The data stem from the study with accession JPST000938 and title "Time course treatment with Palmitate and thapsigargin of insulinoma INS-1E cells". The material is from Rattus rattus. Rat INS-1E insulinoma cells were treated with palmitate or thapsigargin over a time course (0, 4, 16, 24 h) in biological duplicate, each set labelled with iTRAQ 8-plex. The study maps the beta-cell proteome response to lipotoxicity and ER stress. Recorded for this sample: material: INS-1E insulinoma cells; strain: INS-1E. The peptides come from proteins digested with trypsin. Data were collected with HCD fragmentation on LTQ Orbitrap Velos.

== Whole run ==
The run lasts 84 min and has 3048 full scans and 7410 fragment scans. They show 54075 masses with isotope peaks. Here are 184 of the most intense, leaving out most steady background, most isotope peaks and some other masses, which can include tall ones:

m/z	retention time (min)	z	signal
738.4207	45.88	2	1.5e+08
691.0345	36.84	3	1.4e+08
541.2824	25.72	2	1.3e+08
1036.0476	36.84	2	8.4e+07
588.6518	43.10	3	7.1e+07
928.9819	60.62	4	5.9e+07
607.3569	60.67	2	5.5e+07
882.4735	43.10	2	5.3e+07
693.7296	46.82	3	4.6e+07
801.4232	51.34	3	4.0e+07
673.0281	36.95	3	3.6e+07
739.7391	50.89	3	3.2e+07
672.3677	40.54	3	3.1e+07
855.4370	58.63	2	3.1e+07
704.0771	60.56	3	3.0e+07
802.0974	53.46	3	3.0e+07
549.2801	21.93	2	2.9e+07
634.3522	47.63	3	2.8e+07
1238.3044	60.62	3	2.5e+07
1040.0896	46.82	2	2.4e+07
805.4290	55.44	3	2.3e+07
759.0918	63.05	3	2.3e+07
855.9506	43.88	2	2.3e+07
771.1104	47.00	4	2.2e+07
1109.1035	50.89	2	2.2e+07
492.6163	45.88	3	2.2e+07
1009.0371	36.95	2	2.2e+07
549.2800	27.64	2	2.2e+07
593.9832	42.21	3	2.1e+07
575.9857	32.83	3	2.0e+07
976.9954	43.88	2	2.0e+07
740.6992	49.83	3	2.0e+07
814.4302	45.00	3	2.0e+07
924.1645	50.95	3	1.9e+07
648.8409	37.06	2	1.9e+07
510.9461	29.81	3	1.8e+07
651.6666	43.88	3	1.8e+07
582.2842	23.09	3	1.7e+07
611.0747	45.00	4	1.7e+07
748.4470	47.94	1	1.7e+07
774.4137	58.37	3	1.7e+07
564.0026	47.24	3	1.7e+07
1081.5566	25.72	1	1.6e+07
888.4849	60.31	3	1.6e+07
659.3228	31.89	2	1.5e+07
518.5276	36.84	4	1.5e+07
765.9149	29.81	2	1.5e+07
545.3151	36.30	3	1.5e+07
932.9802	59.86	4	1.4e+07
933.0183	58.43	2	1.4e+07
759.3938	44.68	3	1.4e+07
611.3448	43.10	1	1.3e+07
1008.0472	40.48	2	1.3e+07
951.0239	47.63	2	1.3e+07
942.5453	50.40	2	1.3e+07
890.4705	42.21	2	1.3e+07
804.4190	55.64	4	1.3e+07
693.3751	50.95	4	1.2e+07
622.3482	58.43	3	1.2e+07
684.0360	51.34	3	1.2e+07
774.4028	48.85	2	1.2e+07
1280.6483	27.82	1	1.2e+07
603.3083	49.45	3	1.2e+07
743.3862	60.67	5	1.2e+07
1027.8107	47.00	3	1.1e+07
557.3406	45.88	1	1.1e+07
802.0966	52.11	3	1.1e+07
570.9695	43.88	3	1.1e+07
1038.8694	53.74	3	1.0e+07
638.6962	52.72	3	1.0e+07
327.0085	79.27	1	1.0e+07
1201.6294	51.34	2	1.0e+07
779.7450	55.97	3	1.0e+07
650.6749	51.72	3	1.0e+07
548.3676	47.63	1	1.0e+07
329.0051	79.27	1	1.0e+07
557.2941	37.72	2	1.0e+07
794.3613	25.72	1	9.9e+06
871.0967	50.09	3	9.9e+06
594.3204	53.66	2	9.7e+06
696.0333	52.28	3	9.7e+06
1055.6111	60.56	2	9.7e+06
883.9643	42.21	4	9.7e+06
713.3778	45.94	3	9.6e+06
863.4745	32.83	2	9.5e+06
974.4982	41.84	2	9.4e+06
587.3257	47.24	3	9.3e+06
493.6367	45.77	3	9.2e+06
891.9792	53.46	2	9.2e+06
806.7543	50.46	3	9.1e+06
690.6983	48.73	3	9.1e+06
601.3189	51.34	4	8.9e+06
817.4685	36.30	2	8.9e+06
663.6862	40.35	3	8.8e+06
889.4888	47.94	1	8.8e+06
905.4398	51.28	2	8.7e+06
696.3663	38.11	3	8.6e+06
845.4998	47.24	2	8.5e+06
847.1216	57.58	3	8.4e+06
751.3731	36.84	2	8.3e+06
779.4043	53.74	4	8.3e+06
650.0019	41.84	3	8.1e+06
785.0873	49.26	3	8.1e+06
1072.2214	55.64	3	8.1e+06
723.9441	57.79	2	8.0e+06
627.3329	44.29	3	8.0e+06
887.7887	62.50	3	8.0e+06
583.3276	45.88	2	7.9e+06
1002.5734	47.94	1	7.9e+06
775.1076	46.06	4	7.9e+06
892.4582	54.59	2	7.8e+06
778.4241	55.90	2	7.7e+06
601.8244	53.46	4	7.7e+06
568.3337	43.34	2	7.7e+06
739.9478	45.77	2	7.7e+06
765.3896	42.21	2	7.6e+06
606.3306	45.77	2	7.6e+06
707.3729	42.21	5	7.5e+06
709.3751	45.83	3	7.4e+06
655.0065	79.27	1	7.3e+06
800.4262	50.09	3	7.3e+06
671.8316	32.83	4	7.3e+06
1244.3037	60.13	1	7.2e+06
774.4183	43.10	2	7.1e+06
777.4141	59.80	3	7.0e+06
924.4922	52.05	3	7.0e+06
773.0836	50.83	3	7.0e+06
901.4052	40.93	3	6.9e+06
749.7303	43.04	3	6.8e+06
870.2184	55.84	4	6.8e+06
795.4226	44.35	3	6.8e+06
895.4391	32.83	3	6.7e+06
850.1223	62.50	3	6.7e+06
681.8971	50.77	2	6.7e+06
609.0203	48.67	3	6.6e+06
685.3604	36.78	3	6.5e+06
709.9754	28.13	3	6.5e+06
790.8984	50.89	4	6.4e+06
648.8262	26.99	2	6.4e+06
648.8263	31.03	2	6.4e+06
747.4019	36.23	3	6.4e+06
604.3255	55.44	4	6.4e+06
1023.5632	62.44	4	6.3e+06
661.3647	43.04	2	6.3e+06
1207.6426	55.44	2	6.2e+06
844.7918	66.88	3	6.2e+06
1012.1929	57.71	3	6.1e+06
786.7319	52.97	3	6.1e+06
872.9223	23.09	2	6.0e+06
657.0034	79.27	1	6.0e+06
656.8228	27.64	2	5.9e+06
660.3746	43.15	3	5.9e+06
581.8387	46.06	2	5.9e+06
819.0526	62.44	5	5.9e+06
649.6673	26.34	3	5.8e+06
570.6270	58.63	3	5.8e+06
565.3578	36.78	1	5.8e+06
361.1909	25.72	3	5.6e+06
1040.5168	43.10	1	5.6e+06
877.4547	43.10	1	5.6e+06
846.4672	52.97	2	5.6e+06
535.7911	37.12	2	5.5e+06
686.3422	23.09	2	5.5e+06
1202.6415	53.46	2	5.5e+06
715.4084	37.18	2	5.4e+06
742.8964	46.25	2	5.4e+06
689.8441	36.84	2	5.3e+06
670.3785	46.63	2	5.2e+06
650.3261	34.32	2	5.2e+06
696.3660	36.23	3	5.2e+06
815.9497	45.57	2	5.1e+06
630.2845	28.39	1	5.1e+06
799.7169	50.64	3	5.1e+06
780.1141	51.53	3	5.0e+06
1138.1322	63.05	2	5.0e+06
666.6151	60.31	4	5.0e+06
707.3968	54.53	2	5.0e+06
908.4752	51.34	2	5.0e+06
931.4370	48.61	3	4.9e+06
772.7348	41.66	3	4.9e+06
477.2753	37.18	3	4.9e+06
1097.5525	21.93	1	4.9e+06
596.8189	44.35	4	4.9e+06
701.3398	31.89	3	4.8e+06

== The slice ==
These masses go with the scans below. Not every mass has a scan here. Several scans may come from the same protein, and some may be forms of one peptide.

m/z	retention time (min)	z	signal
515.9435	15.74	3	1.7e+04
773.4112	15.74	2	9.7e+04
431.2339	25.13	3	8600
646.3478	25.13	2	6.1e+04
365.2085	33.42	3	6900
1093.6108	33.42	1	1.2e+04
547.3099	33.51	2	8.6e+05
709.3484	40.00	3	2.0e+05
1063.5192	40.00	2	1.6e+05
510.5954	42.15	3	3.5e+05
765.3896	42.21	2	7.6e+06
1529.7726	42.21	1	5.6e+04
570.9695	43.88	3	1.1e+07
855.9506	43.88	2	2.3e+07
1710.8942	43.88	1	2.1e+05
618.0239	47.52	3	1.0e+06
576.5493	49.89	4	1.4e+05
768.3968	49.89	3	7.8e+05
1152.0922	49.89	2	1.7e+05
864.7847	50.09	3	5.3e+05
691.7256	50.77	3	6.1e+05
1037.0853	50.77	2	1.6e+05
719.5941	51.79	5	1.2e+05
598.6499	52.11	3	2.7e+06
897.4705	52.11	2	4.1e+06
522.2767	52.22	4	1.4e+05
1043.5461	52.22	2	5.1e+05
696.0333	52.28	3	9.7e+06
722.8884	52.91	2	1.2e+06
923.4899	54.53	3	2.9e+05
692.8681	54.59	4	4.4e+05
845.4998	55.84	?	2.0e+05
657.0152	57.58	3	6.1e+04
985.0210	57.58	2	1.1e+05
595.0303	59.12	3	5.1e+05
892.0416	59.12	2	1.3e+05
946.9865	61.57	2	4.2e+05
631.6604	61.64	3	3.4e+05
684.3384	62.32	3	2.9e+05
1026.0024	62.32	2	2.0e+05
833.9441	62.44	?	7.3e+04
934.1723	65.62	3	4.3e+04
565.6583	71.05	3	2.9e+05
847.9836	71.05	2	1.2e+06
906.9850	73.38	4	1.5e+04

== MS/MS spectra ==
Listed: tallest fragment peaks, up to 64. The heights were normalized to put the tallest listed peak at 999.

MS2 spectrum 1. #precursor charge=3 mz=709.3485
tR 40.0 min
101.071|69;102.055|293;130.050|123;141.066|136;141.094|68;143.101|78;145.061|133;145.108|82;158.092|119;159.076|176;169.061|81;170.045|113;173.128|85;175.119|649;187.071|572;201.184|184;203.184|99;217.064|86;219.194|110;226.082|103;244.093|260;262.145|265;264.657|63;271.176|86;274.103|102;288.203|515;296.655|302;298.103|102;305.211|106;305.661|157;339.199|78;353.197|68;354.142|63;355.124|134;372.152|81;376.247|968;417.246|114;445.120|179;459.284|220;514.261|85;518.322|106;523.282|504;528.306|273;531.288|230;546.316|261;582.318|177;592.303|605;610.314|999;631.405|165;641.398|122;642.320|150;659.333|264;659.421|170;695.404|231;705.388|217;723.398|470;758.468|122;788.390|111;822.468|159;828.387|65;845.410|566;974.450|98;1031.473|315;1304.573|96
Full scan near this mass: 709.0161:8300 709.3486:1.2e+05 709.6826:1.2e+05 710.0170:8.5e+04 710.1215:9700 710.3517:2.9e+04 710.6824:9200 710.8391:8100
Explained peaks:
y1+ +R 175.119
y2+ +I 288.203
y3+ +E 417.246
y4+ +N 531.288
y6+ +EQ 788.390
y7+ +G 845.410
y8+ +E 974.450
y9+ +G 1031.473
y12+ +SGE 1304.573
b1+ +(+304.21)-A 376.247
b2+ +M(+15.99) 523.282
b3+ +S 610.314
b4+ +L 723.398
b5+ +V 822.468
y1-NH3+ 158.092
y2-NH3+ 271.176
y4-NH3+ 514.261
y5-NH3+ 642.320
y7-NH3+ 828.387
b2-CH4SO+ 459.284
b3-CH4SO+ 546.316
b3-H2O+ 592.303
b4-H2O+ 705.388
b5-CH4SO+ 758.468
a3+ 582.318
a4+ 695.404
internal SG 145.061
internal GE-CO 159.076
internal GE-H2O 169.061
internal GE 187.071
internal NE-H2O 226.082
internal NE 244.093
internal SGE 274.103
internal EQN-H2O 354.142
internal EQN 372.152
imm. Q 101.071
imm. E 102.055
whole tag 305.211
Candidates:
#1 (+304.21)-AM(+15.99)SLVSGEGEGEQNEIR 99%

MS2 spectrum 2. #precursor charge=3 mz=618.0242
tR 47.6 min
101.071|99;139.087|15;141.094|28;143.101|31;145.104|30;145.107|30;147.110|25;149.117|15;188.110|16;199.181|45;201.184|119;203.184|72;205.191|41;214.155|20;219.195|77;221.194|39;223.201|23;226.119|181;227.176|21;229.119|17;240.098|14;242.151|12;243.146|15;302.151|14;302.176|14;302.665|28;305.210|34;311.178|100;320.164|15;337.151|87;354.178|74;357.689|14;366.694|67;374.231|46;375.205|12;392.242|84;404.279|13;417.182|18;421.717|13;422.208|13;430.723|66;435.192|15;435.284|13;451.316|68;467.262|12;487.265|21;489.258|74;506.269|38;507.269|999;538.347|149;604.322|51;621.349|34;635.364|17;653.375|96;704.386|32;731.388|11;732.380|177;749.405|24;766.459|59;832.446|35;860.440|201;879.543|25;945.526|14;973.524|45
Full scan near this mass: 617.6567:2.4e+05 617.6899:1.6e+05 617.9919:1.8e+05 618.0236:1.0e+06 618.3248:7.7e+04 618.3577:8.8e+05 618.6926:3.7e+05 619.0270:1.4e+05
Explained peaks:
y1+ +K(+304.21) 451.316
y2+ +S 538.347
y3+ +D 653.375
y4+ +L 766.459
y5+ +L 879.543
b1+ +(+304.21)-S 392.242
b2+ +D 507.269
b3+ +P 604.322
b4+ +Q 732.380
b5+ +Q 860.440
b6+ +L 973.524
y3-H2O+ 635.364
b2-H2O+ 489.258
a4+ 704.386
a5+ 832.446
a6+ 945.526
internal LL-CO 199.181
internal QL-CO 214.155
internal PQ 226.119
internal LL 227.176
internal LD 229.119
internal QL 242.151
internal PQQ 354.178
internal PQQL 467.262
imm. Q 101.071
whole tag 305.210
Candidates:
#1 (+304.21)-SDPQQLLLDSK(+304.21) 99%

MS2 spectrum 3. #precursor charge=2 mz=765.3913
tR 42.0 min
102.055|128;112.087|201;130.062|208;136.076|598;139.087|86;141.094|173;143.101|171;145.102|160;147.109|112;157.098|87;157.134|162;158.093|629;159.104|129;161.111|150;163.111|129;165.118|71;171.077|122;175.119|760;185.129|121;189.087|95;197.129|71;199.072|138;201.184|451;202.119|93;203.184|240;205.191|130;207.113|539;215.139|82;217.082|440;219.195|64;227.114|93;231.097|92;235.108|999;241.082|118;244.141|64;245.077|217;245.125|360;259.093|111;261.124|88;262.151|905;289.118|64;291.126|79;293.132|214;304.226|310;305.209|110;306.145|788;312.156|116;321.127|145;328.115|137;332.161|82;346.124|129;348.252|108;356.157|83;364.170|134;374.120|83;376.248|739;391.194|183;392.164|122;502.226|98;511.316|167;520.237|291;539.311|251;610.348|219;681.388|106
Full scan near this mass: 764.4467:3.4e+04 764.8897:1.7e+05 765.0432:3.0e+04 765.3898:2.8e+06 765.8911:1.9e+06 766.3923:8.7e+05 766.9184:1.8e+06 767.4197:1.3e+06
Explained peaks:
y1+ +R 175.119
y2+ +S 262.151
y3+ +E 391.194
y4+ +E 520.237
b1+ +(+304.21)-A 376.248
b2+ +Y 539.311
b3+ +A 610.348
b4+ +A 681.388
y1-NH3+ 158.093
y2-H2O+ 244.141
y2-NH3+ 245.125
y4-H2O+ 502.226
a1+ 348.252
a2+ 511.316
internal YAA 306.145
internal TDE-H2O 328.115
internal TDE 346.124
internal DEE 374.120
imm. E 102.055
imm. R-NH3 112.087
imm. Y 136.076
whole tag 305.209
Candidates:
#1 (+304.21)-AYAALTDEESR 99%

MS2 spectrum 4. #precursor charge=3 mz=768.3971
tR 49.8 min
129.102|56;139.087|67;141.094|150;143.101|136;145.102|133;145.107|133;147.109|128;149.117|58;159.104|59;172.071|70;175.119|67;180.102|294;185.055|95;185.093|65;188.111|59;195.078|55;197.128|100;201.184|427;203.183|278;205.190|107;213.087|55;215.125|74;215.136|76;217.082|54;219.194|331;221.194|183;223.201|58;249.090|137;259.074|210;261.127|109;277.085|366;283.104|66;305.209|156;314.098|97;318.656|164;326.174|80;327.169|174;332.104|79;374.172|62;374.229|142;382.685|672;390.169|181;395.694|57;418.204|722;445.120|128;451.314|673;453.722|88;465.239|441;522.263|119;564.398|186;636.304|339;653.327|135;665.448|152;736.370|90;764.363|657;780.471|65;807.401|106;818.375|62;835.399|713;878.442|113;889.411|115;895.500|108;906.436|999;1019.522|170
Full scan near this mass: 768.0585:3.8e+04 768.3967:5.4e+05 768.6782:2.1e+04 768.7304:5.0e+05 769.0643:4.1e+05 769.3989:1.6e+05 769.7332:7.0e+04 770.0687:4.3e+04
Explained peaks:
y1+ +K(+304.21) 451.314
y2+ +L 564.398
y3+ +T 665.448
y4+ +D 780.471
y5+ +D 895.500
b1+ +(+304.21)-C(+57.02) 465.239
b2+ +G 522.263
b3+ +N 636.304
b4+ +Q 764.363
b5+ +A 835.399
b6+ +A 906.436
b7+ +I 1019.522
b5-NH3+ 818.375
b6-NH3+ 889.411
a4+ 736.370
a5+ 807.401
a6+ 878.442
internal DDT-H2O 314.098
internal DDT 332.104
internal IM(+15.99)E 390.169
whole tag 305.209
Candidates:
#1 (+304.21)-C(+57.02)GNQAAIM(+15.99)ELDDTLK(+304.21) 99%

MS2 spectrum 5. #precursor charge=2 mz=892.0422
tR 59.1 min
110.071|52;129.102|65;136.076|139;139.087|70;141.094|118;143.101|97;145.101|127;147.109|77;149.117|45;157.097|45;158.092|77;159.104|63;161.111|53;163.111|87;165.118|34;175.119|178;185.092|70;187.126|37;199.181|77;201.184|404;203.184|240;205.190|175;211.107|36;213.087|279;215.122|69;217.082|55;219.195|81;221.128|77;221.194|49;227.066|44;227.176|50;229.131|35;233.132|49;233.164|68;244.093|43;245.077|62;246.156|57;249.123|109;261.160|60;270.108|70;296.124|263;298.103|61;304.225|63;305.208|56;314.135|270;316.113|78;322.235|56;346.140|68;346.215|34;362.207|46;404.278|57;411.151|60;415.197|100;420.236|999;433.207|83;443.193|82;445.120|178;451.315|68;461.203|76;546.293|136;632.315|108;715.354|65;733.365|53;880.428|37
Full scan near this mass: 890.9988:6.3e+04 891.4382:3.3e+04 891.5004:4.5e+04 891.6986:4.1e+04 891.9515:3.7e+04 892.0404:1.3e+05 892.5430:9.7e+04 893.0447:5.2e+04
Explained peaks:
y1+ +K(+304.21) 451.315
b1+ +(+304.21)-D 420.236
b3+ +PD 632.315
b4+ +T 733.365
b5+ +F 880.428
b4-H2O+ 715.354
whole tag 305.208
Candidates:
#1 (+304.21)-DPDTFLIIIK(+304.21) 99%

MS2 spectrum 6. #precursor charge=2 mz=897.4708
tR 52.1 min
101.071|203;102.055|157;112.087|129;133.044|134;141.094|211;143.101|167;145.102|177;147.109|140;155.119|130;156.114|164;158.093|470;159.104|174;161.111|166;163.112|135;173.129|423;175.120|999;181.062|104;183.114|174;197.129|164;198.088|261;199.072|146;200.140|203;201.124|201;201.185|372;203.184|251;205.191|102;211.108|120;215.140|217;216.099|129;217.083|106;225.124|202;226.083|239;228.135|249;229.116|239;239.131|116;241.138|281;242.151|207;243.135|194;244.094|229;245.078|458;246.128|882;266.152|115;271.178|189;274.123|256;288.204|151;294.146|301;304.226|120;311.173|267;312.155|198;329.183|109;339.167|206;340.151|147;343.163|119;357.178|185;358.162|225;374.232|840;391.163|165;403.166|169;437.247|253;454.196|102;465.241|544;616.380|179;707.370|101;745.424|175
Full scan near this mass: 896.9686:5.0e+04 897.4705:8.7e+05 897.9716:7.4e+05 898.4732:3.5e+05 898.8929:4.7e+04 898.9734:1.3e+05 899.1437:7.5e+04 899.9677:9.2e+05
Explained peaks:
y1+ +R 175.120
y2+ +L 288.204
y5+ +LQS 616.380
y6+ +E 745.424
b1+ +(+304.21)-C(+57.02) 465.241
b3+ +IE 707.370
y1-NH3+ 158.093
y2-NH3+ 271.178
a1+ 437.247
internal LQS-H2O 311.173
internal LQS 329.183
internal IEN-H2O 339.167
internal LDE-H2O 340.151
internal NLD 343.163
internal IEN 357.178
internal LDE 358.162
imm. Q 101.071
imm. E 102.055
imm. R-NH3 112.087
imm. C(cam) 133.044
Candidates:
#1 (+304.21)-C(+57.02)IENLDELQSLR 99%

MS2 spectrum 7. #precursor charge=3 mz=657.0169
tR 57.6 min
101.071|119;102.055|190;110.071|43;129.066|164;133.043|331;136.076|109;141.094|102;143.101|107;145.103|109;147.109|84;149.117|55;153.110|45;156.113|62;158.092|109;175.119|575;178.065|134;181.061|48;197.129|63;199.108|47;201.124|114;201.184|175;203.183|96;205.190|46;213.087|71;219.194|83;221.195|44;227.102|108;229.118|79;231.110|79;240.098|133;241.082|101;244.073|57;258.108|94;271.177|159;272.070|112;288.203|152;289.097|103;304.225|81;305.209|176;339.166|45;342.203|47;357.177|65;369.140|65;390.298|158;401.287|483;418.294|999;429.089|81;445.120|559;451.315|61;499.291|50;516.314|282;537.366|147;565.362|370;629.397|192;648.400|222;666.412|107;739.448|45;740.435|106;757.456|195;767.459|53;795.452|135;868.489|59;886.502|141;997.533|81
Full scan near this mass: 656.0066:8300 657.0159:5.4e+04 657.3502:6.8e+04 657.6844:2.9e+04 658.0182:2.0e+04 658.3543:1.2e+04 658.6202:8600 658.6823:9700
Explained peaks:
y1+ +R 175.119
y2+ +L 288.203
y3+ +I 401.287
y4+ +D 516.314
y5+ +L 629.397
y6+ +Q 757.456
y7+ +E 886.502
b1+ +(+304.21)-L 418.294
b2+ +F 565.362
b3+ +T 666.412
b4+ +E 795.452
y1-NH3+ 158.092
y2-NH3+ 271.177
y4-NH3+ 499.291
y6-H2O+ 739.448
y6-NH3+ 740.435
y7-H2O+ 868.489
y8-NH3+ 997.533
b3-H2O+ 648.400
a1+ 390.298
a2+ 537.366
a4+ 767.459
internal LD-CO 201.124
internal LD 229.118
internal QE-H2O 240.098
internal QE 258.108
internal C(+57.02)Q 289.097
internal LDI 342.203
internal QLD 357.177
imm. Q 101.071
imm. E 102.055
imm. C(cam) 133.043
whole tag 305.209
Candidates:
#1 (+304.21)-LFTEC(+57.02)QEQLDILR 99%

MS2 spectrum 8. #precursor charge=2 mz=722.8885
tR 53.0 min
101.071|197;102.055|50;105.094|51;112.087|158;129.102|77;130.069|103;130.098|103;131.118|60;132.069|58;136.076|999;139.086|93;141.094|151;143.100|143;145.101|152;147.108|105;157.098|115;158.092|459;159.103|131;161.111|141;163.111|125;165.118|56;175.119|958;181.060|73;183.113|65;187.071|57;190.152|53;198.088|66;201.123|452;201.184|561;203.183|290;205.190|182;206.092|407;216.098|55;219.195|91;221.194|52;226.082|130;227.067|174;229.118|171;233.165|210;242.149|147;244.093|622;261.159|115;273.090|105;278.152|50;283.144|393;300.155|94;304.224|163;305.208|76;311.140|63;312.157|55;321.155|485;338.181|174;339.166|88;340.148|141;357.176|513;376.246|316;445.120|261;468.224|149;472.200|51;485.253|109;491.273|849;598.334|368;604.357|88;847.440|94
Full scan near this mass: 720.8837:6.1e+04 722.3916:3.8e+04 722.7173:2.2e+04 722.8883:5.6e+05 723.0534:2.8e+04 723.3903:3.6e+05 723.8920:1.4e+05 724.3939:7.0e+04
Explained peaks:
y1+ +R 175.119
y2+ +Y 338.181
y3+ +F 485.253
y4+ +I 598.334
y5++ +D 357.176
b1+ +(+304.21)-A 376.246
b2+ +D 491.273
b3+ +I 604.357
b5+ +QD 847.440
y1-NH3+ 158.092
y2-NH3+ 321.155
y3-NH3+ 468.224
internal DI-CO 201.123
internal QD-CO 216.098
internal DI 229.118
internal IF-CO 233.165
internal IQ 242.149
internal QD 244.093
internal IF 261.159
internal FY-CO 283.144
internal FY 311.140
internal DIQD 472.200
imm. Q 101.071
imm. R-NH3 112.087
imm. Y 136.076
whole tag 305.208
Candidates:
#1 (+304.21)-ADIQDIFYR 99%

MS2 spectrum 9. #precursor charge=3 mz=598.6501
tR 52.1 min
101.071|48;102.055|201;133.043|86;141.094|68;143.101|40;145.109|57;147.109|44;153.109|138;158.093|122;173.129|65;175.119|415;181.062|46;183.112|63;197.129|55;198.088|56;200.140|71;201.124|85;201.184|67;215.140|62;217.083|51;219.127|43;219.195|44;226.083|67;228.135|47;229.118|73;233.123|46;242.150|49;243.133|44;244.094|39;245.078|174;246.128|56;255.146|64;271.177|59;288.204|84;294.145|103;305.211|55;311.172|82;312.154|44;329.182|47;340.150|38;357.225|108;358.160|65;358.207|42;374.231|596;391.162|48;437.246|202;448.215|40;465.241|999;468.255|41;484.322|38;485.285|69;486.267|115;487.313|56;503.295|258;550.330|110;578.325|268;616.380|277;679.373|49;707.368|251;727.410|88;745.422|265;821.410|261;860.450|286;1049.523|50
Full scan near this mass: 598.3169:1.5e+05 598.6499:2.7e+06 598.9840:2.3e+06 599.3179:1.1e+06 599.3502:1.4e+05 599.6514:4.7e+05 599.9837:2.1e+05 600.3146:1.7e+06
Same neutral mass as scan 6, at another charge and at about the same time. The peaks in common include scan 6's b1+, b3+, y1+, y2+, y5+ and y6+.
Explained peaks:
y1+ +R 175.119
y2+ +L 288.204
y4+ +QS 503.295
y5+ +L 616.380
y6+ +E 745.422
y7+ +D 860.450
b1+ +(+304.21)-C(+57.02) 465.241
b2+ +I 578.325
b3+ +E 707.368
b4+ +N 821.410
b6+ +LD 1049.523
y1-NH3+ 158.093
y2-NH3+ 271.177
y3-H2O+ 357.225
y3-NH3+ 358.207
y4-H2O+ 485.285
y4-NH3+ 486.267
y6-H2O+ 727.410
a1+ 437.246
a2+ 550.330
a3+ 679.373
internal SL-CO 173.129
internal SL-H2O 183.112
internal NL-CO 200.140
internal SL 201.124
internal IE-CO 215.140
internal DE-CO 217.083
internal EN-H2O 226.083
internal NL 228.135
internal LD 229.118
internal LQ 242.150
internal IE 243.133
internal EN 244.094
internal DE 245.078
internal LQS-H2O 311.172
internal LQS 329.182
internal LDE-H2O 340.150
internal LDE 358.160
imm. Q 101.071
imm. E 102.055
imm. C(cam) 133.043
whole tag 305.211
Candidates:
#1 (+304.21)-C(+57.02)IENLDELQSLR 99%

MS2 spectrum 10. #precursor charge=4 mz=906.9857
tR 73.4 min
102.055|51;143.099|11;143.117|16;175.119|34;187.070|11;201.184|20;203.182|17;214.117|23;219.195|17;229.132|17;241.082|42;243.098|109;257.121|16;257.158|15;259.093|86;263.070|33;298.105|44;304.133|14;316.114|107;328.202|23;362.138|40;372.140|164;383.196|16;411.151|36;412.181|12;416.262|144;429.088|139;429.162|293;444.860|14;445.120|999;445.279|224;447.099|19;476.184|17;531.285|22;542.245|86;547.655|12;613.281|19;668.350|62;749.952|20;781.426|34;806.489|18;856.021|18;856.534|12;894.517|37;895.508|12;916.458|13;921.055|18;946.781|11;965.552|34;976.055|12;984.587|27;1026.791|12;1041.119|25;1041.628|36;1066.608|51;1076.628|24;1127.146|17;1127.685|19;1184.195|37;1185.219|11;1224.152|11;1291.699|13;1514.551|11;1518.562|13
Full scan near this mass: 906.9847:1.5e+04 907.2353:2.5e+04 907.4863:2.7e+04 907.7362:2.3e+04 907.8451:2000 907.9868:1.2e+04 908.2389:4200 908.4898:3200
Explained peaks:
y1+ +R 175.119
y4+ +GLA 416.262
y5+ +D 531.285
y6+ +H 668.350
y7+ +I 781.426
y8+ +L 894.517
y9+ +A 965.552
y10+ +T 1066.608
y11++ +K(+304.21) 749.952
y12++ +L 806.489
y13++ +V 856.021
y15++ +QE 984.587
y16++ +L 1041.119
y17++ +A 1076.628
y18++ +T 1127.146
y19++ +N 1184.195
b2+ +(+42.01)-AE 243.098
b3+ +E 372.140
b4+ +G 429.162
b5+ +I 542.245
b6+ +A 613.281
y2-NH3+ 229.132
y15-NH3++ 976.055
b4-H2O+ 411.151
internal GGV 214.117
internal AAGG 257.121
internal EEG-H2O 298.105
internal GVM(+15.99) 304.133
internal EEG 316.114
internal VM(+15.99)D 362.138
internal M(+15.99)DVN 476.184
imm. E 102.055
y13++ isotope 856.534
y8+ isotope 895.508
y16++ isotope 1041.628
Candidates:
#1 (+42.01)-AEEGIAAGGVM(+15.99)DVNTALQEVLK(+304.21)TALIHDGLAR 99%

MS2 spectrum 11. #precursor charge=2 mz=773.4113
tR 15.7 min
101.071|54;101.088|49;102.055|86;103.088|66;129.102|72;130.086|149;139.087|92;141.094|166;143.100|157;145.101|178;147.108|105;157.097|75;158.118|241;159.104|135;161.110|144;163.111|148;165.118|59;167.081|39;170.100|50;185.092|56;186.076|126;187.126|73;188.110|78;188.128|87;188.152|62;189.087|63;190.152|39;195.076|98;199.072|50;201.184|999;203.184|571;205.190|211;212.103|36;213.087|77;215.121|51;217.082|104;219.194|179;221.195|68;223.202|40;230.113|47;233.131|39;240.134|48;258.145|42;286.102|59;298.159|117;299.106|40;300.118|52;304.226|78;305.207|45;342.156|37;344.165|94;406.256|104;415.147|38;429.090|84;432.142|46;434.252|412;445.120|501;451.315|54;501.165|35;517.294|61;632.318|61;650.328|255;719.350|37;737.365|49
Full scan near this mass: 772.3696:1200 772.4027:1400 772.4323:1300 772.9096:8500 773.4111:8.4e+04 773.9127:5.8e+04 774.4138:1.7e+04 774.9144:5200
Explained peaks:
y1+ +K(+304.21) 451.315
b1+ +(+304.21)-E 434.252
b3+ +TD 650.328
b4+ +S 737.365
b2-H2O+ 517.294
b3-H2O+ 632.318
b4-H2O+ 719.350
a1+ 406.256
imm. Q 101.071
imm. E 102.055
whole tag 305.207
Candidates:
#1 (+304.21)-ETDSETQK(+304.21) 90%

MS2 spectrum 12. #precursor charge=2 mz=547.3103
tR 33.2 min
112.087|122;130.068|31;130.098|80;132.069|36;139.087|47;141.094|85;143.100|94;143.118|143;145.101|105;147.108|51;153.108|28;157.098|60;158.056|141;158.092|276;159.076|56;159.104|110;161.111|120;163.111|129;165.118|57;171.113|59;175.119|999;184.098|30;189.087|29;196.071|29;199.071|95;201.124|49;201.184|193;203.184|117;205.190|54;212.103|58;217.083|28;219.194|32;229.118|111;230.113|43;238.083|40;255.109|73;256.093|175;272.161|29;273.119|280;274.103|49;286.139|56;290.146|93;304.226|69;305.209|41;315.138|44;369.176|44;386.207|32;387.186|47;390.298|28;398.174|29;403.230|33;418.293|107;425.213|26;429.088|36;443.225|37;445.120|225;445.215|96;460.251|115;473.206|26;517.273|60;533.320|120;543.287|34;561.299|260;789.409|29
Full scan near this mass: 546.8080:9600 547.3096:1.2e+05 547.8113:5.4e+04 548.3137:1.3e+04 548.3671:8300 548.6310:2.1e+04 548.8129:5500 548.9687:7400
Explained peaks:
y1+ +R 175.119
y2+ +D 290.146
y3+ +I 403.230
y4+ +G 460.251
y5+ +T 561.299
b1+ +(+304.21)-L 418.293
b2+ +D 533.320
y1-NH3+ 158.092
y2-NH3+ 273.119
y3-NH3+ 386.207
y4-NH3+ 443.225
y5-H2O+ 543.287
a1+ 390.298
internal GI-CO 143.118
internal TG 159.076
internal GI 171.113
internal DT-CO 189.087
internal DT-H2O 199.071
internal ID-CO 201.124
internal DT 217.083
internal ID 229.118
internal DTG-H2O 256.093
internal TGI 272.161
internal DTG 274.103
internal GID 286.139
internal DTGI 387.186
imm. R-NH3 112.087
whole tag 305.209
Candidates:
#1 (+304.21)-LDTGIDR 95%

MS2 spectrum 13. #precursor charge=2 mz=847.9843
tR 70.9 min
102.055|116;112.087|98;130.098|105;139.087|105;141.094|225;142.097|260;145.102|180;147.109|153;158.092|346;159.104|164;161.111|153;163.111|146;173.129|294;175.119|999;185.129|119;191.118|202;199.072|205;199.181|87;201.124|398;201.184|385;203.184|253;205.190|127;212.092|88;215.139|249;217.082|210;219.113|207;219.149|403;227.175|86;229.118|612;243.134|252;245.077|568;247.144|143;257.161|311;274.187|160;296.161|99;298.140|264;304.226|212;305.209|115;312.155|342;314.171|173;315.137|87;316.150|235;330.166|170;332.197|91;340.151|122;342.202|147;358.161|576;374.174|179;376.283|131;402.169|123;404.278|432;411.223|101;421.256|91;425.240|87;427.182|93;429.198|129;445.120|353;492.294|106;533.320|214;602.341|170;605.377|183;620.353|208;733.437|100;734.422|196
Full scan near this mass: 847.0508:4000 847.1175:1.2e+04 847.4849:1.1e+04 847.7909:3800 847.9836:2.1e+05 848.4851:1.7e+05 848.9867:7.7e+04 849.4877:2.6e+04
Explained peaks:
y1+ +R 175.119
y2+ +V 274.187
y3+ +F 421.256
y4+ +A 492.294
y5+ +L 605.377
y6+ +E 734.422
b1+ +(+304.21)-V 404.278
b2+ +E 533.320
b3+ +S 620.353
b4+ +L 733.437
y1-NH3+ 158.092
y2-NH3+ 257.161
b3-H2O+ 602.341
a1+ 376.283
internal ELA-H2O 296.161
internal ESL-H2O 312.155
internal ELA 314.171
internal ESL 330.166
internal LAF 332.197
internal LDE-H2O 340.151
internal LLD 342.202
internal LDE 358.161
internal DELA 429.198
imm. E 102.055
imm. R-NH3 112.087
whole tag 305.209
Candidates:
#1 (+304.21)-VESLLDELAFVR 99%

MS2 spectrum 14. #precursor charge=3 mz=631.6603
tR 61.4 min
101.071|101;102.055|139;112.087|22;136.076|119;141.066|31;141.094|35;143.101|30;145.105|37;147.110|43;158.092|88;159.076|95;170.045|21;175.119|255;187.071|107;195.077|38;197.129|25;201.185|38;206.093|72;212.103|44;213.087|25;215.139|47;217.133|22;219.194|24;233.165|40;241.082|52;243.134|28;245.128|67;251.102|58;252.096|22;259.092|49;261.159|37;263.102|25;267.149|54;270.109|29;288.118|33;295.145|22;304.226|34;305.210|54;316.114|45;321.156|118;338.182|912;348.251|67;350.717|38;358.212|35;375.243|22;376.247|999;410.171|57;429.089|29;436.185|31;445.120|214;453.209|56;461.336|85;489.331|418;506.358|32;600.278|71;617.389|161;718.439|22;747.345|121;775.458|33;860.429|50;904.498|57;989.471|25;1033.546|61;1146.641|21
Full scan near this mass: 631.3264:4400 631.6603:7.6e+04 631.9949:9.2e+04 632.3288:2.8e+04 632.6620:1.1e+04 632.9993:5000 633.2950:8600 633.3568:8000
Explained peaks:
y1+ +R 175.119
y2+ +Y 338.182
y3+ +D 453.209
y4+ +F 600.278
y5+ +F 747.345
y6+ +L 860.429
y7+ +E 989.471
b1+ +(+304.21)-A 376.247
b2+ +I 489.331
b3+ +Q 617.389
b4+ +T 718.439
b5+ +G 775.458
b6+ +E 904.498
b7+ +E 1033.546
b8+ +L 1146.641
y1-NH3+ 158.092
y2-NH3+ 321.156
y3-NH3+ 436.185
a1+ 348.251
a2+ 461.336
internal TG-H2O 141.066
internal TG 159.076
internal GE 187.071
internal EL-CO 215.139
internal LF-CO 233.165
internal EE-H2O 241.082
internal EL 243.134
internal EE 259.092
internal LF 261.159
internal FD 263.102
internal FF-CO 267.149
internal TGE-H2O 270.109
internal TGE 288.118
internal FF 295.145
internal GEE 316.114
internal FFD 410.171
imm. Q 101.071
imm. E 102.055
imm. R-NH3 112.087
imm. Y 136.076
whole tag 305.210
Candidates:
#1 (+304.21)-AIQTGEELFFDYR 99%

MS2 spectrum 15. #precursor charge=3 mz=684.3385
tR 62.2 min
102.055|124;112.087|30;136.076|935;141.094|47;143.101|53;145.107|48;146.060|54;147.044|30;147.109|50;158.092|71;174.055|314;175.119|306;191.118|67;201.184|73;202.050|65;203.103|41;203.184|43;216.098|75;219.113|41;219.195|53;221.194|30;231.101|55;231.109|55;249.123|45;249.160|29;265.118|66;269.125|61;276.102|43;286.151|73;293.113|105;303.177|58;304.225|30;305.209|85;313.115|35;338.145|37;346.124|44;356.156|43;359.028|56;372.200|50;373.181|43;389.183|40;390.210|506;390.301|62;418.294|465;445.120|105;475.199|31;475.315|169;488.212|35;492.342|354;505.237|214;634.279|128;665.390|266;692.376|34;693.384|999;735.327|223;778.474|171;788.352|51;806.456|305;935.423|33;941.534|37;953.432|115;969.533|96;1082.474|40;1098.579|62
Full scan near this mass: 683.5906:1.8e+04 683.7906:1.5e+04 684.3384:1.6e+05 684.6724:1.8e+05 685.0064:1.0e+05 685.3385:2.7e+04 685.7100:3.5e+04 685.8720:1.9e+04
Explained peaks:
y1+ +R 175.119
y2+ +Q 303.177
y3+ +S 390.210
y4+ +D 505.237
y5+ +E 634.279
y6+ +T 735.327
y8+ +FA 953.432
y9+ +E 1082.474
b1+ +(+304.21)-L 418.294
b2+ +G 475.315
b3+ +W(+31.99) 693.384
b5+ +IY 969.533
b6+ +E 1098.579
y1-NH3+ 158.092
y2-NH3+ 286.151
y3-H2O+ 372.200
y3-NH3+ 373.181
y4-NH3+ 488.212
y7-H2O+ 788.352
y8-H2O+ 935.423
a1+ 390.301
a3+ 665.390
a5+ 941.534
internal FA-CO 191.118
internal TE-CO 203.103
internal SQ 216.098
internal FA 219.113
internal TE 231.101
internal YE-CO 265.118
internal GW(+31.99) 276.102
internal YE 293.113
internal TED 346.124
internal GW(+31.99)I 389.183
imm. E 102.055
imm. R-NH3 112.087
imm. Y 136.076
whole tag 305.209
Candidates:
#1 (+304.21)-LGW(+31.99)IYEFATEDSQR 90%

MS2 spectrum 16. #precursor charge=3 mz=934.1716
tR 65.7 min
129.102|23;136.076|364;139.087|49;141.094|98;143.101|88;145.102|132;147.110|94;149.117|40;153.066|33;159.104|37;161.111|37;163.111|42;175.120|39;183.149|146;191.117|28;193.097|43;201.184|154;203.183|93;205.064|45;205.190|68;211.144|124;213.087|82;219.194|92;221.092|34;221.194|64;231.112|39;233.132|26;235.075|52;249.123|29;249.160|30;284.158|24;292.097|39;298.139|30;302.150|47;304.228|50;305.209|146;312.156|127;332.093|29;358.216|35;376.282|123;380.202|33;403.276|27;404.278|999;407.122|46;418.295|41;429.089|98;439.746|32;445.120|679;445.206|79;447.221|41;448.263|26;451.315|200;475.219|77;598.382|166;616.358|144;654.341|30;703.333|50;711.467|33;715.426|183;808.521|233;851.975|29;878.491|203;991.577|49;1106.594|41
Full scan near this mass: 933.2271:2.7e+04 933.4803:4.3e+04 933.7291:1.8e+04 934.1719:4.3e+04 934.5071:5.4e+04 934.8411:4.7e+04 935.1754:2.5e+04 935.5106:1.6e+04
Explained peaks:
y1+ +K(+304.21) 451.315
y2+ +F 598.382
y3+ +L 711.467
y4+ +P 808.521
b1+ +(+304.21)-V 404.278
b3+ +PD 616.358
b4+ +V 715.426
b5+ +Y 878.491
b6+ +I 991.577
b7+ +D 1106.594
a1+ 376.282
internal LP-CO 183.149
internal GY-CO 193.097
internal M(+15.99)G 205.064
internal LP 211.144
internal PD 213.087
internal GY 221.092
internal FT-H2O 231.112
internal SM(+15.99) 235.075
internal FT 249.123
internal SM(+15.99)G 292.097
internal PDV 312.156
internal PLF 358.216
internal DSM(+15.99)G 407.122
internal PDVY 475.219
internal PDVYID 703.333
imm. Y 136.076
whole tag 305.209
Candidates:
#1 (+304.21)-VPDVYIDSM(+15.99)GYAFTLPLFK(+304.21) 99%

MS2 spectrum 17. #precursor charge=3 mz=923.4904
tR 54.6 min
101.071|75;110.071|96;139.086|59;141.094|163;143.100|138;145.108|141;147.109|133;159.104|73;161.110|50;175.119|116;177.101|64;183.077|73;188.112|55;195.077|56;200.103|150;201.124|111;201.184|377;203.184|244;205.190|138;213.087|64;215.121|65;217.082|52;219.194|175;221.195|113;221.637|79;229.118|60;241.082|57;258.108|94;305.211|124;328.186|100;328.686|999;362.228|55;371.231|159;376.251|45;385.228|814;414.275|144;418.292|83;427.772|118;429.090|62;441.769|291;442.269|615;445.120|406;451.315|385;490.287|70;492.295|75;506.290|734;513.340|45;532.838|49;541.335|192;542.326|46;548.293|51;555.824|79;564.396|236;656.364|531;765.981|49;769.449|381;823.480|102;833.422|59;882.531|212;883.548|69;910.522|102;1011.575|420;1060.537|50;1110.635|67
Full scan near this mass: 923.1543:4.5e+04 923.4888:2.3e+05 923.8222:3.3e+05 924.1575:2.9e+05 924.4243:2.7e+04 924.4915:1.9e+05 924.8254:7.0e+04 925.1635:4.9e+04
Explained peaks:
y1+ +K(+304.21) 451.315
y2+ +L 564.396
y5+ +GSD 823.480
b1+ +(+304.21)-H 442.269
b1++ 221.637
b2+ +V 541.335
b3+ +D 656.364
b3++ 328.686
b4+ +L 769.449
b4++ 385.228
b5+ +L 882.531
b5++ 441.769
b6+ +E 1011.575
b6++ 506.290
b7+ +V 1110.635
b7++ 555.824
a1+ 414.275
a2+ 513.340
internal AQ 200.103
internal DL-CO 201.124
internal TD 217.082
internal DL 229.118
internal QE 258.108
internal VDL 328.186
imm. Q 101.071
imm. H 110.071
whole tag 305.211
b5+ isotope 883.548
Candidates:
#1 (+304.21)-HVDLLEVAQETDGFSGSDLK(+304.21) 99%

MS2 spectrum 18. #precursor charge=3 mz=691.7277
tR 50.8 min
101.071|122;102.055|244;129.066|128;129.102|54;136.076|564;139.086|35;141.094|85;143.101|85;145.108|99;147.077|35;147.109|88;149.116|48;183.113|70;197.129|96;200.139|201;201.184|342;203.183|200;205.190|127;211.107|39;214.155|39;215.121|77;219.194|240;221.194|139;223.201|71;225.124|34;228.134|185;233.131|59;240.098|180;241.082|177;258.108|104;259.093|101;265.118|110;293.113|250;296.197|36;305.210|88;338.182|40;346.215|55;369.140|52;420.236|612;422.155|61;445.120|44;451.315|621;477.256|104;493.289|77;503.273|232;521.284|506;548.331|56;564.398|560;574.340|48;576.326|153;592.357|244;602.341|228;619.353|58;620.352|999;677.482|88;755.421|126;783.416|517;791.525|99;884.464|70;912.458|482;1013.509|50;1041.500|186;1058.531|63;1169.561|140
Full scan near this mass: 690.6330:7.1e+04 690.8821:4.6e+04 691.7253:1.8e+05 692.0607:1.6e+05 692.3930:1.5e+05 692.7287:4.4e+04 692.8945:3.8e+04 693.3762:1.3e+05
Explained peaks:
y1+ +K(+304.21) 451.315
y2+ +L 564.398
y3+ +I 677.482
y4+ +N 791.525
b1+ +(+304.21)-D 420.236
b2+ +T 521.284
b3+ +V 620.352
b4+ +Y 783.416
b5+ +E 912.458
b6+ +E 1041.500
b7+ +Q 1169.561
b2-H2O+ 503.273
b3-H2O+ 602.341
a2+ 493.289
a3+ 592.357
a4+ 755.421
a5+ 884.464
a6+ 1013.509
internal IN-CO 200.139
internal IN 228.134
internal EQ-H2O 240.098
internal EE-H2O 241.082
internal EQ 258.108
internal EE 259.093
internal YE-CO 265.118
internal YE 293.113
internal YEE 422.155
imm. Q 101.071
imm. E 102.055
imm. Y 136.076
whole tag 305.210
Candidates:
#1 (+304.21)-DTVYEEQINILK(+304.21) 99%

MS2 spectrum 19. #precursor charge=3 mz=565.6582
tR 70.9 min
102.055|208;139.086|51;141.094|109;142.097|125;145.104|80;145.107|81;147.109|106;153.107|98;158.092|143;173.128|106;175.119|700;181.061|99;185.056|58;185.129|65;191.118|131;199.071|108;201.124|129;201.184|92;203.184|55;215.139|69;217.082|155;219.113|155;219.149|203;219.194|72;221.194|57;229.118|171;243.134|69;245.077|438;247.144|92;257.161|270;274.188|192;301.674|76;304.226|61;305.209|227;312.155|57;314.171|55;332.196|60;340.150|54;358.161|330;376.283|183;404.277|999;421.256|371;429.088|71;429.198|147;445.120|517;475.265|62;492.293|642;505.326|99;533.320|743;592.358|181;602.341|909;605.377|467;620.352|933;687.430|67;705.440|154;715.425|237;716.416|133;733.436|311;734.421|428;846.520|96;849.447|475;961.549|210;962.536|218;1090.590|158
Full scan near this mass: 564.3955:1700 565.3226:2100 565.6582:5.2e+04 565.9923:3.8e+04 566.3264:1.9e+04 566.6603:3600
Same neutral mass as scan 13, in a different charge state and at about the same time. Shared peaks include that scan's b3+, b4+, y1+, y2+, y3+, y4+, y5+ and y6+.
Explained peaks:
y1+ +R 175.119
y2+ +V 274.188
y3+ +F 421.256
y4+ +A 492.293
y5+ +L 605.377
y6+ +E 734.421
y7+ +D 849.447
y8+ +L 962.536
b1+ +(+304.21)-V 404.277
b2+ +E 533.320
b3+ +S 620.352
b4+ +L 733.436
b5+ +L 846.520
b6+ +D 961.549
b7+ +E 1090.590
y1-NH3+ 158.092
y2-NH3+ 257.161
y4-NH3+ 475.265
y6-H2O+ 716.416
b3-H2O+ 602.341
b4-H2O+ 715.425
a1+ 376.283
a2+ 505.326
a3+ 592.358
a4+ 705.440
internal SL-CO 173.128
internal LA 185.129
internal AF-CO 191.118
internal ES-H2O 199.071
internal SL 201.124
internal EL-CO 215.139
internal ES 217.082
internal AF 219.113
internal FV-CO 219.149
internal LD 229.118
internal EL 243.134
internal DE 245.077
internal FV 247.144
internal ELA 314.171
internal LAF 332.196
internal LDE-H2O 340.150
internal LDE 358.161
internal DELA 429.198
imm. E 102.055
whole tag 305.209
Candidates:
#1 (+304.21)-VESLLDELAFVR 99%

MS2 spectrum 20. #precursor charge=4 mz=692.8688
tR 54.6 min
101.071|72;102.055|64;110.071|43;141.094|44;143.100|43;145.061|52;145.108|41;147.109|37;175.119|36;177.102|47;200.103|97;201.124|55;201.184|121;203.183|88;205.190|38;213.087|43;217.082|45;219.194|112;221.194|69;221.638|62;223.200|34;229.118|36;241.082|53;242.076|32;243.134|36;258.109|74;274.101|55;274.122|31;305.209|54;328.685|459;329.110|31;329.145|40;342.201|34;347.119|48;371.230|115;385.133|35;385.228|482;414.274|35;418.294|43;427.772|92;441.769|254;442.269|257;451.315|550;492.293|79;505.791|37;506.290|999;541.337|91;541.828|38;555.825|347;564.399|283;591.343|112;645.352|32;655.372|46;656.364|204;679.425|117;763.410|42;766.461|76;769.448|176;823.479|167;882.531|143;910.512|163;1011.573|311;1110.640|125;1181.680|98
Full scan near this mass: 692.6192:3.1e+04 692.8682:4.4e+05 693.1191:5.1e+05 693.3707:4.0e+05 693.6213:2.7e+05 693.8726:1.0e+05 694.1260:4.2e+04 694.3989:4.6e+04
Same neutral mass as scan 17, at another charge and at about the same time. Shared peaks include that scan's b5++, b6+, b6++, b7+, b7++, y1+, y2+ and y5+.
Explained peaks:
y1+ +K(+304.21) 451.315
y2+ +L 564.399
y3+ +D 679.425
y4+ +S 766.461
y5+ +G 823.479
y6+ +S 910.512
b1+ +(+304.21)-H 442.269
b1++ 221.638
b2+ +V 541.337
b3+ +D 656.364
b3++ 328.685
b4+ +L 769.448
b4++ 385.228
b5+ +L 882.531
b5++ 441.769
b6+ +E 1011.573
b6++ 506.290
b7+ +V 1110.640
b7++ 555.825
b8+ +A 1181.680
b8++ 591.343
b9++ +Q 655.372
a1+ 414.274
internal SG 145.061
internal AQ 200.103
internal DL-CO 201.124
internal TD 217.082
internal DL 229.118
internal LE 243.134
internal QE 258.109
internal TDG 274.101
internal AQE 329.145
internal DLL 342.201
internal SGSD 347.119
imm. Q 101.071
imm. E 102.055
imm. H 110.071
whole tag 305.209
Candidates:
#1 (+304.21)-HVDLLEVAQETDGFSGSDLK(+304.21) 99%

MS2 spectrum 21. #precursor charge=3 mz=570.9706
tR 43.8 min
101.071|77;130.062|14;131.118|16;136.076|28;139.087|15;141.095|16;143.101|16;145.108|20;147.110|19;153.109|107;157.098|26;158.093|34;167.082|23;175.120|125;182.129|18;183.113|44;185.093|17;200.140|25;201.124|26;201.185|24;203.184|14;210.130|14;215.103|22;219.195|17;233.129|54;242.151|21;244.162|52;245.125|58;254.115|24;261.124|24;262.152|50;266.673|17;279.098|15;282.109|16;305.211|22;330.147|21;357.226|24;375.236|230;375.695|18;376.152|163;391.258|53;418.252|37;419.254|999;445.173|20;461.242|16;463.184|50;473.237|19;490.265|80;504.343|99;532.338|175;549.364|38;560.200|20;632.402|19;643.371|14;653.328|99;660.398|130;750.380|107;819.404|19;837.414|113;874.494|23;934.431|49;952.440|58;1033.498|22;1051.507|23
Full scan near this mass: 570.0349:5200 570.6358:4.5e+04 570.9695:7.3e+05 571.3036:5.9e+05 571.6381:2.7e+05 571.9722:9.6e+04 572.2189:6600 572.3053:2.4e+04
Explained peaks:
y1+ +R 175.120
y2+ +S 262.152
y3+ +I 375.236
y4+ +D 490.265
y5+ +Y 653.328
y6+ +P 750.380
y6++ 375.695
y7+ +S 837.414
y8+ +D 952.440
y9+ +V 1051.507
b1+ +(+304.21)-N 419.254
b2+ +I 532.338
b3+ +Q 660.398
b5+ +VD 874.494
y1-NH3+ 158.093
y2-NH3+ 245.125
y3-H2O+ 357.226
y4-NH3+ 473.237
y7-H2O+ 819.404
y8-H2O+ 934.431
y9-H2O+ 1033.498
b3-NH3+ 643.371
a1+ 391.258
a2+ 504.343
a3+ 632.402
internal SP-CO 157.098
internal SP-H2O 167.082
internal IS-H2O 183.113
internal SP 185.093
internal IS 201.124
internal VD 215.103
internal PY-CO 233.129
internal IQ 242.151
internal PY 261.124
internal YD 279.098
internal PYD 376.152
internal DSPY 463.184
imm. Q 101.071
imm. Y 136.076
whole tag 305.211
Candidates:
#1 (+304.21)-NIQVDSPYDISR 99%

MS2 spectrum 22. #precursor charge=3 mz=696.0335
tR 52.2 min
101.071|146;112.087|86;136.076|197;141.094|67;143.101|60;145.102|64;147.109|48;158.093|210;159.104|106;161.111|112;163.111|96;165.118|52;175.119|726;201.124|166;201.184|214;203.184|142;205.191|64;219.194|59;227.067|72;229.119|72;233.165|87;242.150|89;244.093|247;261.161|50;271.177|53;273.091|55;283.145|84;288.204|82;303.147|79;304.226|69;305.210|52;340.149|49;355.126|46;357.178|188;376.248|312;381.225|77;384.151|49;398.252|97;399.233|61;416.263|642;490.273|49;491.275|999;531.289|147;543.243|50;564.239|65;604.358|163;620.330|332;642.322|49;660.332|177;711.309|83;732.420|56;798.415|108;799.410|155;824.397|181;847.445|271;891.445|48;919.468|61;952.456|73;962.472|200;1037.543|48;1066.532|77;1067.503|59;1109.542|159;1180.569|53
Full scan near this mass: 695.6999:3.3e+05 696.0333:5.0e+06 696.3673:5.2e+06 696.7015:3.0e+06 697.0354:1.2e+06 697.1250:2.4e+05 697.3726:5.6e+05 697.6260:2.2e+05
Compared with scan 8, this peptide measures about 641.32 Da heavier. The peaks in common include scan 8's b1+, b2+, b3+, b5+ and y1+.
Explained peaks:
y1+ +R 175.119
y2+ +I 288.204
y3+ +Q 416.263
y4+ +D 531.289
y5+ +E 660.332
y9++ 620.330
y12++ +IQD 798.415
b1+ +(+304.21)-A 376.248
b2+ +D 491.275
b3+ +I 604.358
b4+ +Q 732.420
b5+ +D 847.445
y1-NH3+ 158.093
y2-NH3+ 271.177
y3-H2O+ 398.252
y3-NH3+ 399.233
y5-H2O+ 642.322
y6-NH3+ 799.410
y7-NH3+ 962.472
y8-NH3+ 1109.542
b12-NH3++ 891.445
internal DI-CO 201.124
internal DI 229.119
internal IF-CO 233.165
internal IQ 242.150
internal QD 244.093
internal IF 261.161
internal DIQ 357.178
internal YRED 564.239
imm. Q 101.071
imm. R-NH3 112.087
imm. Y 136.076
whole tag 305.210
Candidates:
#1 (+304.21)-ADIQDIFYREDQIR 99%

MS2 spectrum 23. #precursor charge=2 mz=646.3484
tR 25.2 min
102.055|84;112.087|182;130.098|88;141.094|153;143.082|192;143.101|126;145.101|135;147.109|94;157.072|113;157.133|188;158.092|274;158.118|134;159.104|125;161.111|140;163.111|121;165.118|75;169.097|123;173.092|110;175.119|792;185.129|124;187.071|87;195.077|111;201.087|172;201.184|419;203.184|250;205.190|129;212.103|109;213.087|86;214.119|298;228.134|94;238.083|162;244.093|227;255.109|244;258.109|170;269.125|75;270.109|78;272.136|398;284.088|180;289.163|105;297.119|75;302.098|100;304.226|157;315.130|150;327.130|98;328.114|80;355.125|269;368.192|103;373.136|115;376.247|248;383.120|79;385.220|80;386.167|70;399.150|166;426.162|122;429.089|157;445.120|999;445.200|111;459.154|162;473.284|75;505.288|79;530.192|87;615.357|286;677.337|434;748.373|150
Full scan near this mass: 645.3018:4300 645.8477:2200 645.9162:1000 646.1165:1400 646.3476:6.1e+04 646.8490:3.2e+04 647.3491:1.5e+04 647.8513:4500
Explained peaks:
y1+ +R 175.119
y2+ +N 289.163
y4+ +AL 473.284
y6+ +AA 615.357
b1+ +(+304.21)-A 376.247
b2+ +E 505.288
b4+ +GD 677.337
b5+ +A 748.373
y1-NH3+ 158.092
y2-NH3+ 272.136
y3-NH3+ 385.220
internal AAA 214.119
internal GDA 244.093
internal DAA 258.109
internal EGD-H2O 284.088
internal EGD 302.098
internal GDAA 315.130
internal EGDA 373.136
imm. E 102.055
imm. R-NH3 112.087
Candidates:
#1 (+304.21)-AEGDAAALNR 99%

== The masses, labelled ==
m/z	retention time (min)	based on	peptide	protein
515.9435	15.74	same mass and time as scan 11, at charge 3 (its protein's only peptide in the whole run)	(+304.21)-ETDSETQK(+304.21)	Erbin (rests on one peptide)
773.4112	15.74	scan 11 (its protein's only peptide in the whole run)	(+304.21)-ETDSETQK(+304.21)	Erbin (rests on one peptide)
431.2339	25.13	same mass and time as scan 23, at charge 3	(+304.21)-AEGDAAALNR	Tpm4
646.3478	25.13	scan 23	(+304.21)-AEGDAAALNR	Tpm4
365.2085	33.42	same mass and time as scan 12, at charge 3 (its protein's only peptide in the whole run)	(+304.21)-LDTGIDR	Exoc5 (rests on one peptide)
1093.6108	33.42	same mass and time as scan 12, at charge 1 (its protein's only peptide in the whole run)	(+304.21)-LDTGIDR	Exoc5 (rests on one peptide)
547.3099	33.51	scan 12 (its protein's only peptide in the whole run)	(+304.21)-LDTGIDR	Exoc5 (rests on one peptide)
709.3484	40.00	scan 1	(+304.21)-AM(+15.99)SLVSGEGEGEQNEIR	Itpr3
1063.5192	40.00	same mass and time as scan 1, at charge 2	(+304.21)-AM(+15.99)SLVSGEGEGEQNEIR	Itpr3
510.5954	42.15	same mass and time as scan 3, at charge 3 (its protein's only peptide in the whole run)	(+304.21)-AYAALTDEESR	Sec63 (rests on one peptide)
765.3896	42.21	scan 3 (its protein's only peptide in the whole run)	(+304.21)-AYAALTDEESR	Sec63 (rests on one peptide)
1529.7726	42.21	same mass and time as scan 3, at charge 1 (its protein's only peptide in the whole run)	(+304.21)-AYAALTDEESR	Sec63 (rests on one peptide)
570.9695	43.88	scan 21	(+304.21)-NIQVDSPYDISR	Rpn1
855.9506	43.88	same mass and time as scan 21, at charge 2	(+304.21)-NIQVDSPYDISR	Rpn1
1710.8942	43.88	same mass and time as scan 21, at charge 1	(+304.21)-NIQVDSPYDISR	Rpn1
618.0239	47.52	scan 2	(+304.21)-SDPQQLLLDSK(+304.21)	Myo5b
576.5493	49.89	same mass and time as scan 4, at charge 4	(+304.21)-C(+57.02)GNQAAIM(+15.99)ELDDTLK(+304.21)	Ppp2cb (or a close relative)
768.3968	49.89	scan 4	(+304.21)-C(+57.02)GNQAAIM(+15.99)ELDDTLK(+304.21)	Ppp2cb (or a close relative)
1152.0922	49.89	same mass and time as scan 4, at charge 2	(+304.21)-C(+57.02)GNQAAIM(+15.99)ELDDTLK(+304.21)	Ppp2cb (or a close relative)
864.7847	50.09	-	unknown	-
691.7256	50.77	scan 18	(+304.21)-DTVYEEQINILK(+304.21)	Myo5b
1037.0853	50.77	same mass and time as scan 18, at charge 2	(+304.21)-DTVYEEQINILK(+304.21)	Myo5b
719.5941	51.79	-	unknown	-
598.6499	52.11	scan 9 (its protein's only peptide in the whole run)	(+304.21)-C(+57.02)IENLDELQSLR	Ppp1r7 (rests on one peptide)
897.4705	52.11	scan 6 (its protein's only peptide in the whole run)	(+304.21)-C(+57.02)IENLDELQSLR	Ppp1r7 (rests on one peptide)
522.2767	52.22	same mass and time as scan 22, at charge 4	(+304.21)-ADIQDIFYREDQIR	Mrps23
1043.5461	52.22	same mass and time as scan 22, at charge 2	(+304.21)-ADIQDIFYREDQIR	Mrps23
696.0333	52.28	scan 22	(+304.21)-ADIQDIFYREDQIR	Mrps23
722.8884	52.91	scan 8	(+304.21)-ADIQDIFYR	Mrps23
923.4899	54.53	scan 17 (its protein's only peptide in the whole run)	(+304.21)-HVDLLEVAQETDGFSGSDLK(+304.21)	Atad1 (rests on one peptide)
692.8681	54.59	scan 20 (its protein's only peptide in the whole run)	(+304.21)-HVDLLEVAQETDGFSGSDLK(+304.21)	Atad1 (rests on one peptide)
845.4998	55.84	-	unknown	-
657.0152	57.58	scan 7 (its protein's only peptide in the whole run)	(+304.21)-LFTEC(+57.02)QEQLDILR	Hira (rests on one peptide)
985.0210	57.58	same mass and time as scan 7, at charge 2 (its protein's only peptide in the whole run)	(+304.21)-LFTEC(+57.02)QEQLDILR	Hira (rests on one peptide)
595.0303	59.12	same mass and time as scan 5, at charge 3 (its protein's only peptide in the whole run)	(+304.21)-DPDTFLIIIK(+304.21)	Hibch (rests on one peptide)
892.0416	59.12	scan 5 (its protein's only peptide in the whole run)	(+304.21)-DPDTFLIIIK(+304.21)	Hibch (rests on one peptide)
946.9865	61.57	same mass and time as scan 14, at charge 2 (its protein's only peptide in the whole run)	(+304.21)-AIQTGEELFFDYR	Ezh2 (rests on one peptide)
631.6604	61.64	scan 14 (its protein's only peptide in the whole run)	(+304.21)-AIQTGEELFFDYR	Ezh2 (rests on one peptide)
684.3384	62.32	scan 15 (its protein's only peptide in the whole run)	(+304.21)-LGW(+31.99)IYEFATEDSQR	Ypel5 (rests on one peptide)
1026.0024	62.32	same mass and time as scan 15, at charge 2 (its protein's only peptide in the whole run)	(+304.21)-LGW(+31.99)IYEFATEDSQR	Ypel5 (rests on one peptide)
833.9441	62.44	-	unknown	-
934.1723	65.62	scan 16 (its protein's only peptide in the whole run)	(+304.21)-VPDVYIDSM(+15.99)GYAFTLPLFK(+304.21)	Alg11 (rests on one peptide)
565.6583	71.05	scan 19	(+304.21)-VESLLDELAFVR	Ina
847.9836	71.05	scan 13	(+304.21)-VESLLDELAFVR	Ina
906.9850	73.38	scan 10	(+42.01)-AEEGIAAGGVM(+15.99)DVNTALQEVLK(+304.21)TALIHDGLAR	Rps12

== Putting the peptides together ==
- Scans 2 and 18: 2 peptides of Unconventional myosin-Vb (Myo5b, P70569, Rattus norvegicus). These scans cover residues 570-581 and 1803-1813 of its 1846 residues.
- Scans 8 and 22: 2 peptides of Small ribosomal subunit protein mS23 (Mrps23, D3ZIN7, Rattus norvegicus). These scans cover residues 58-71 of its 177 residues.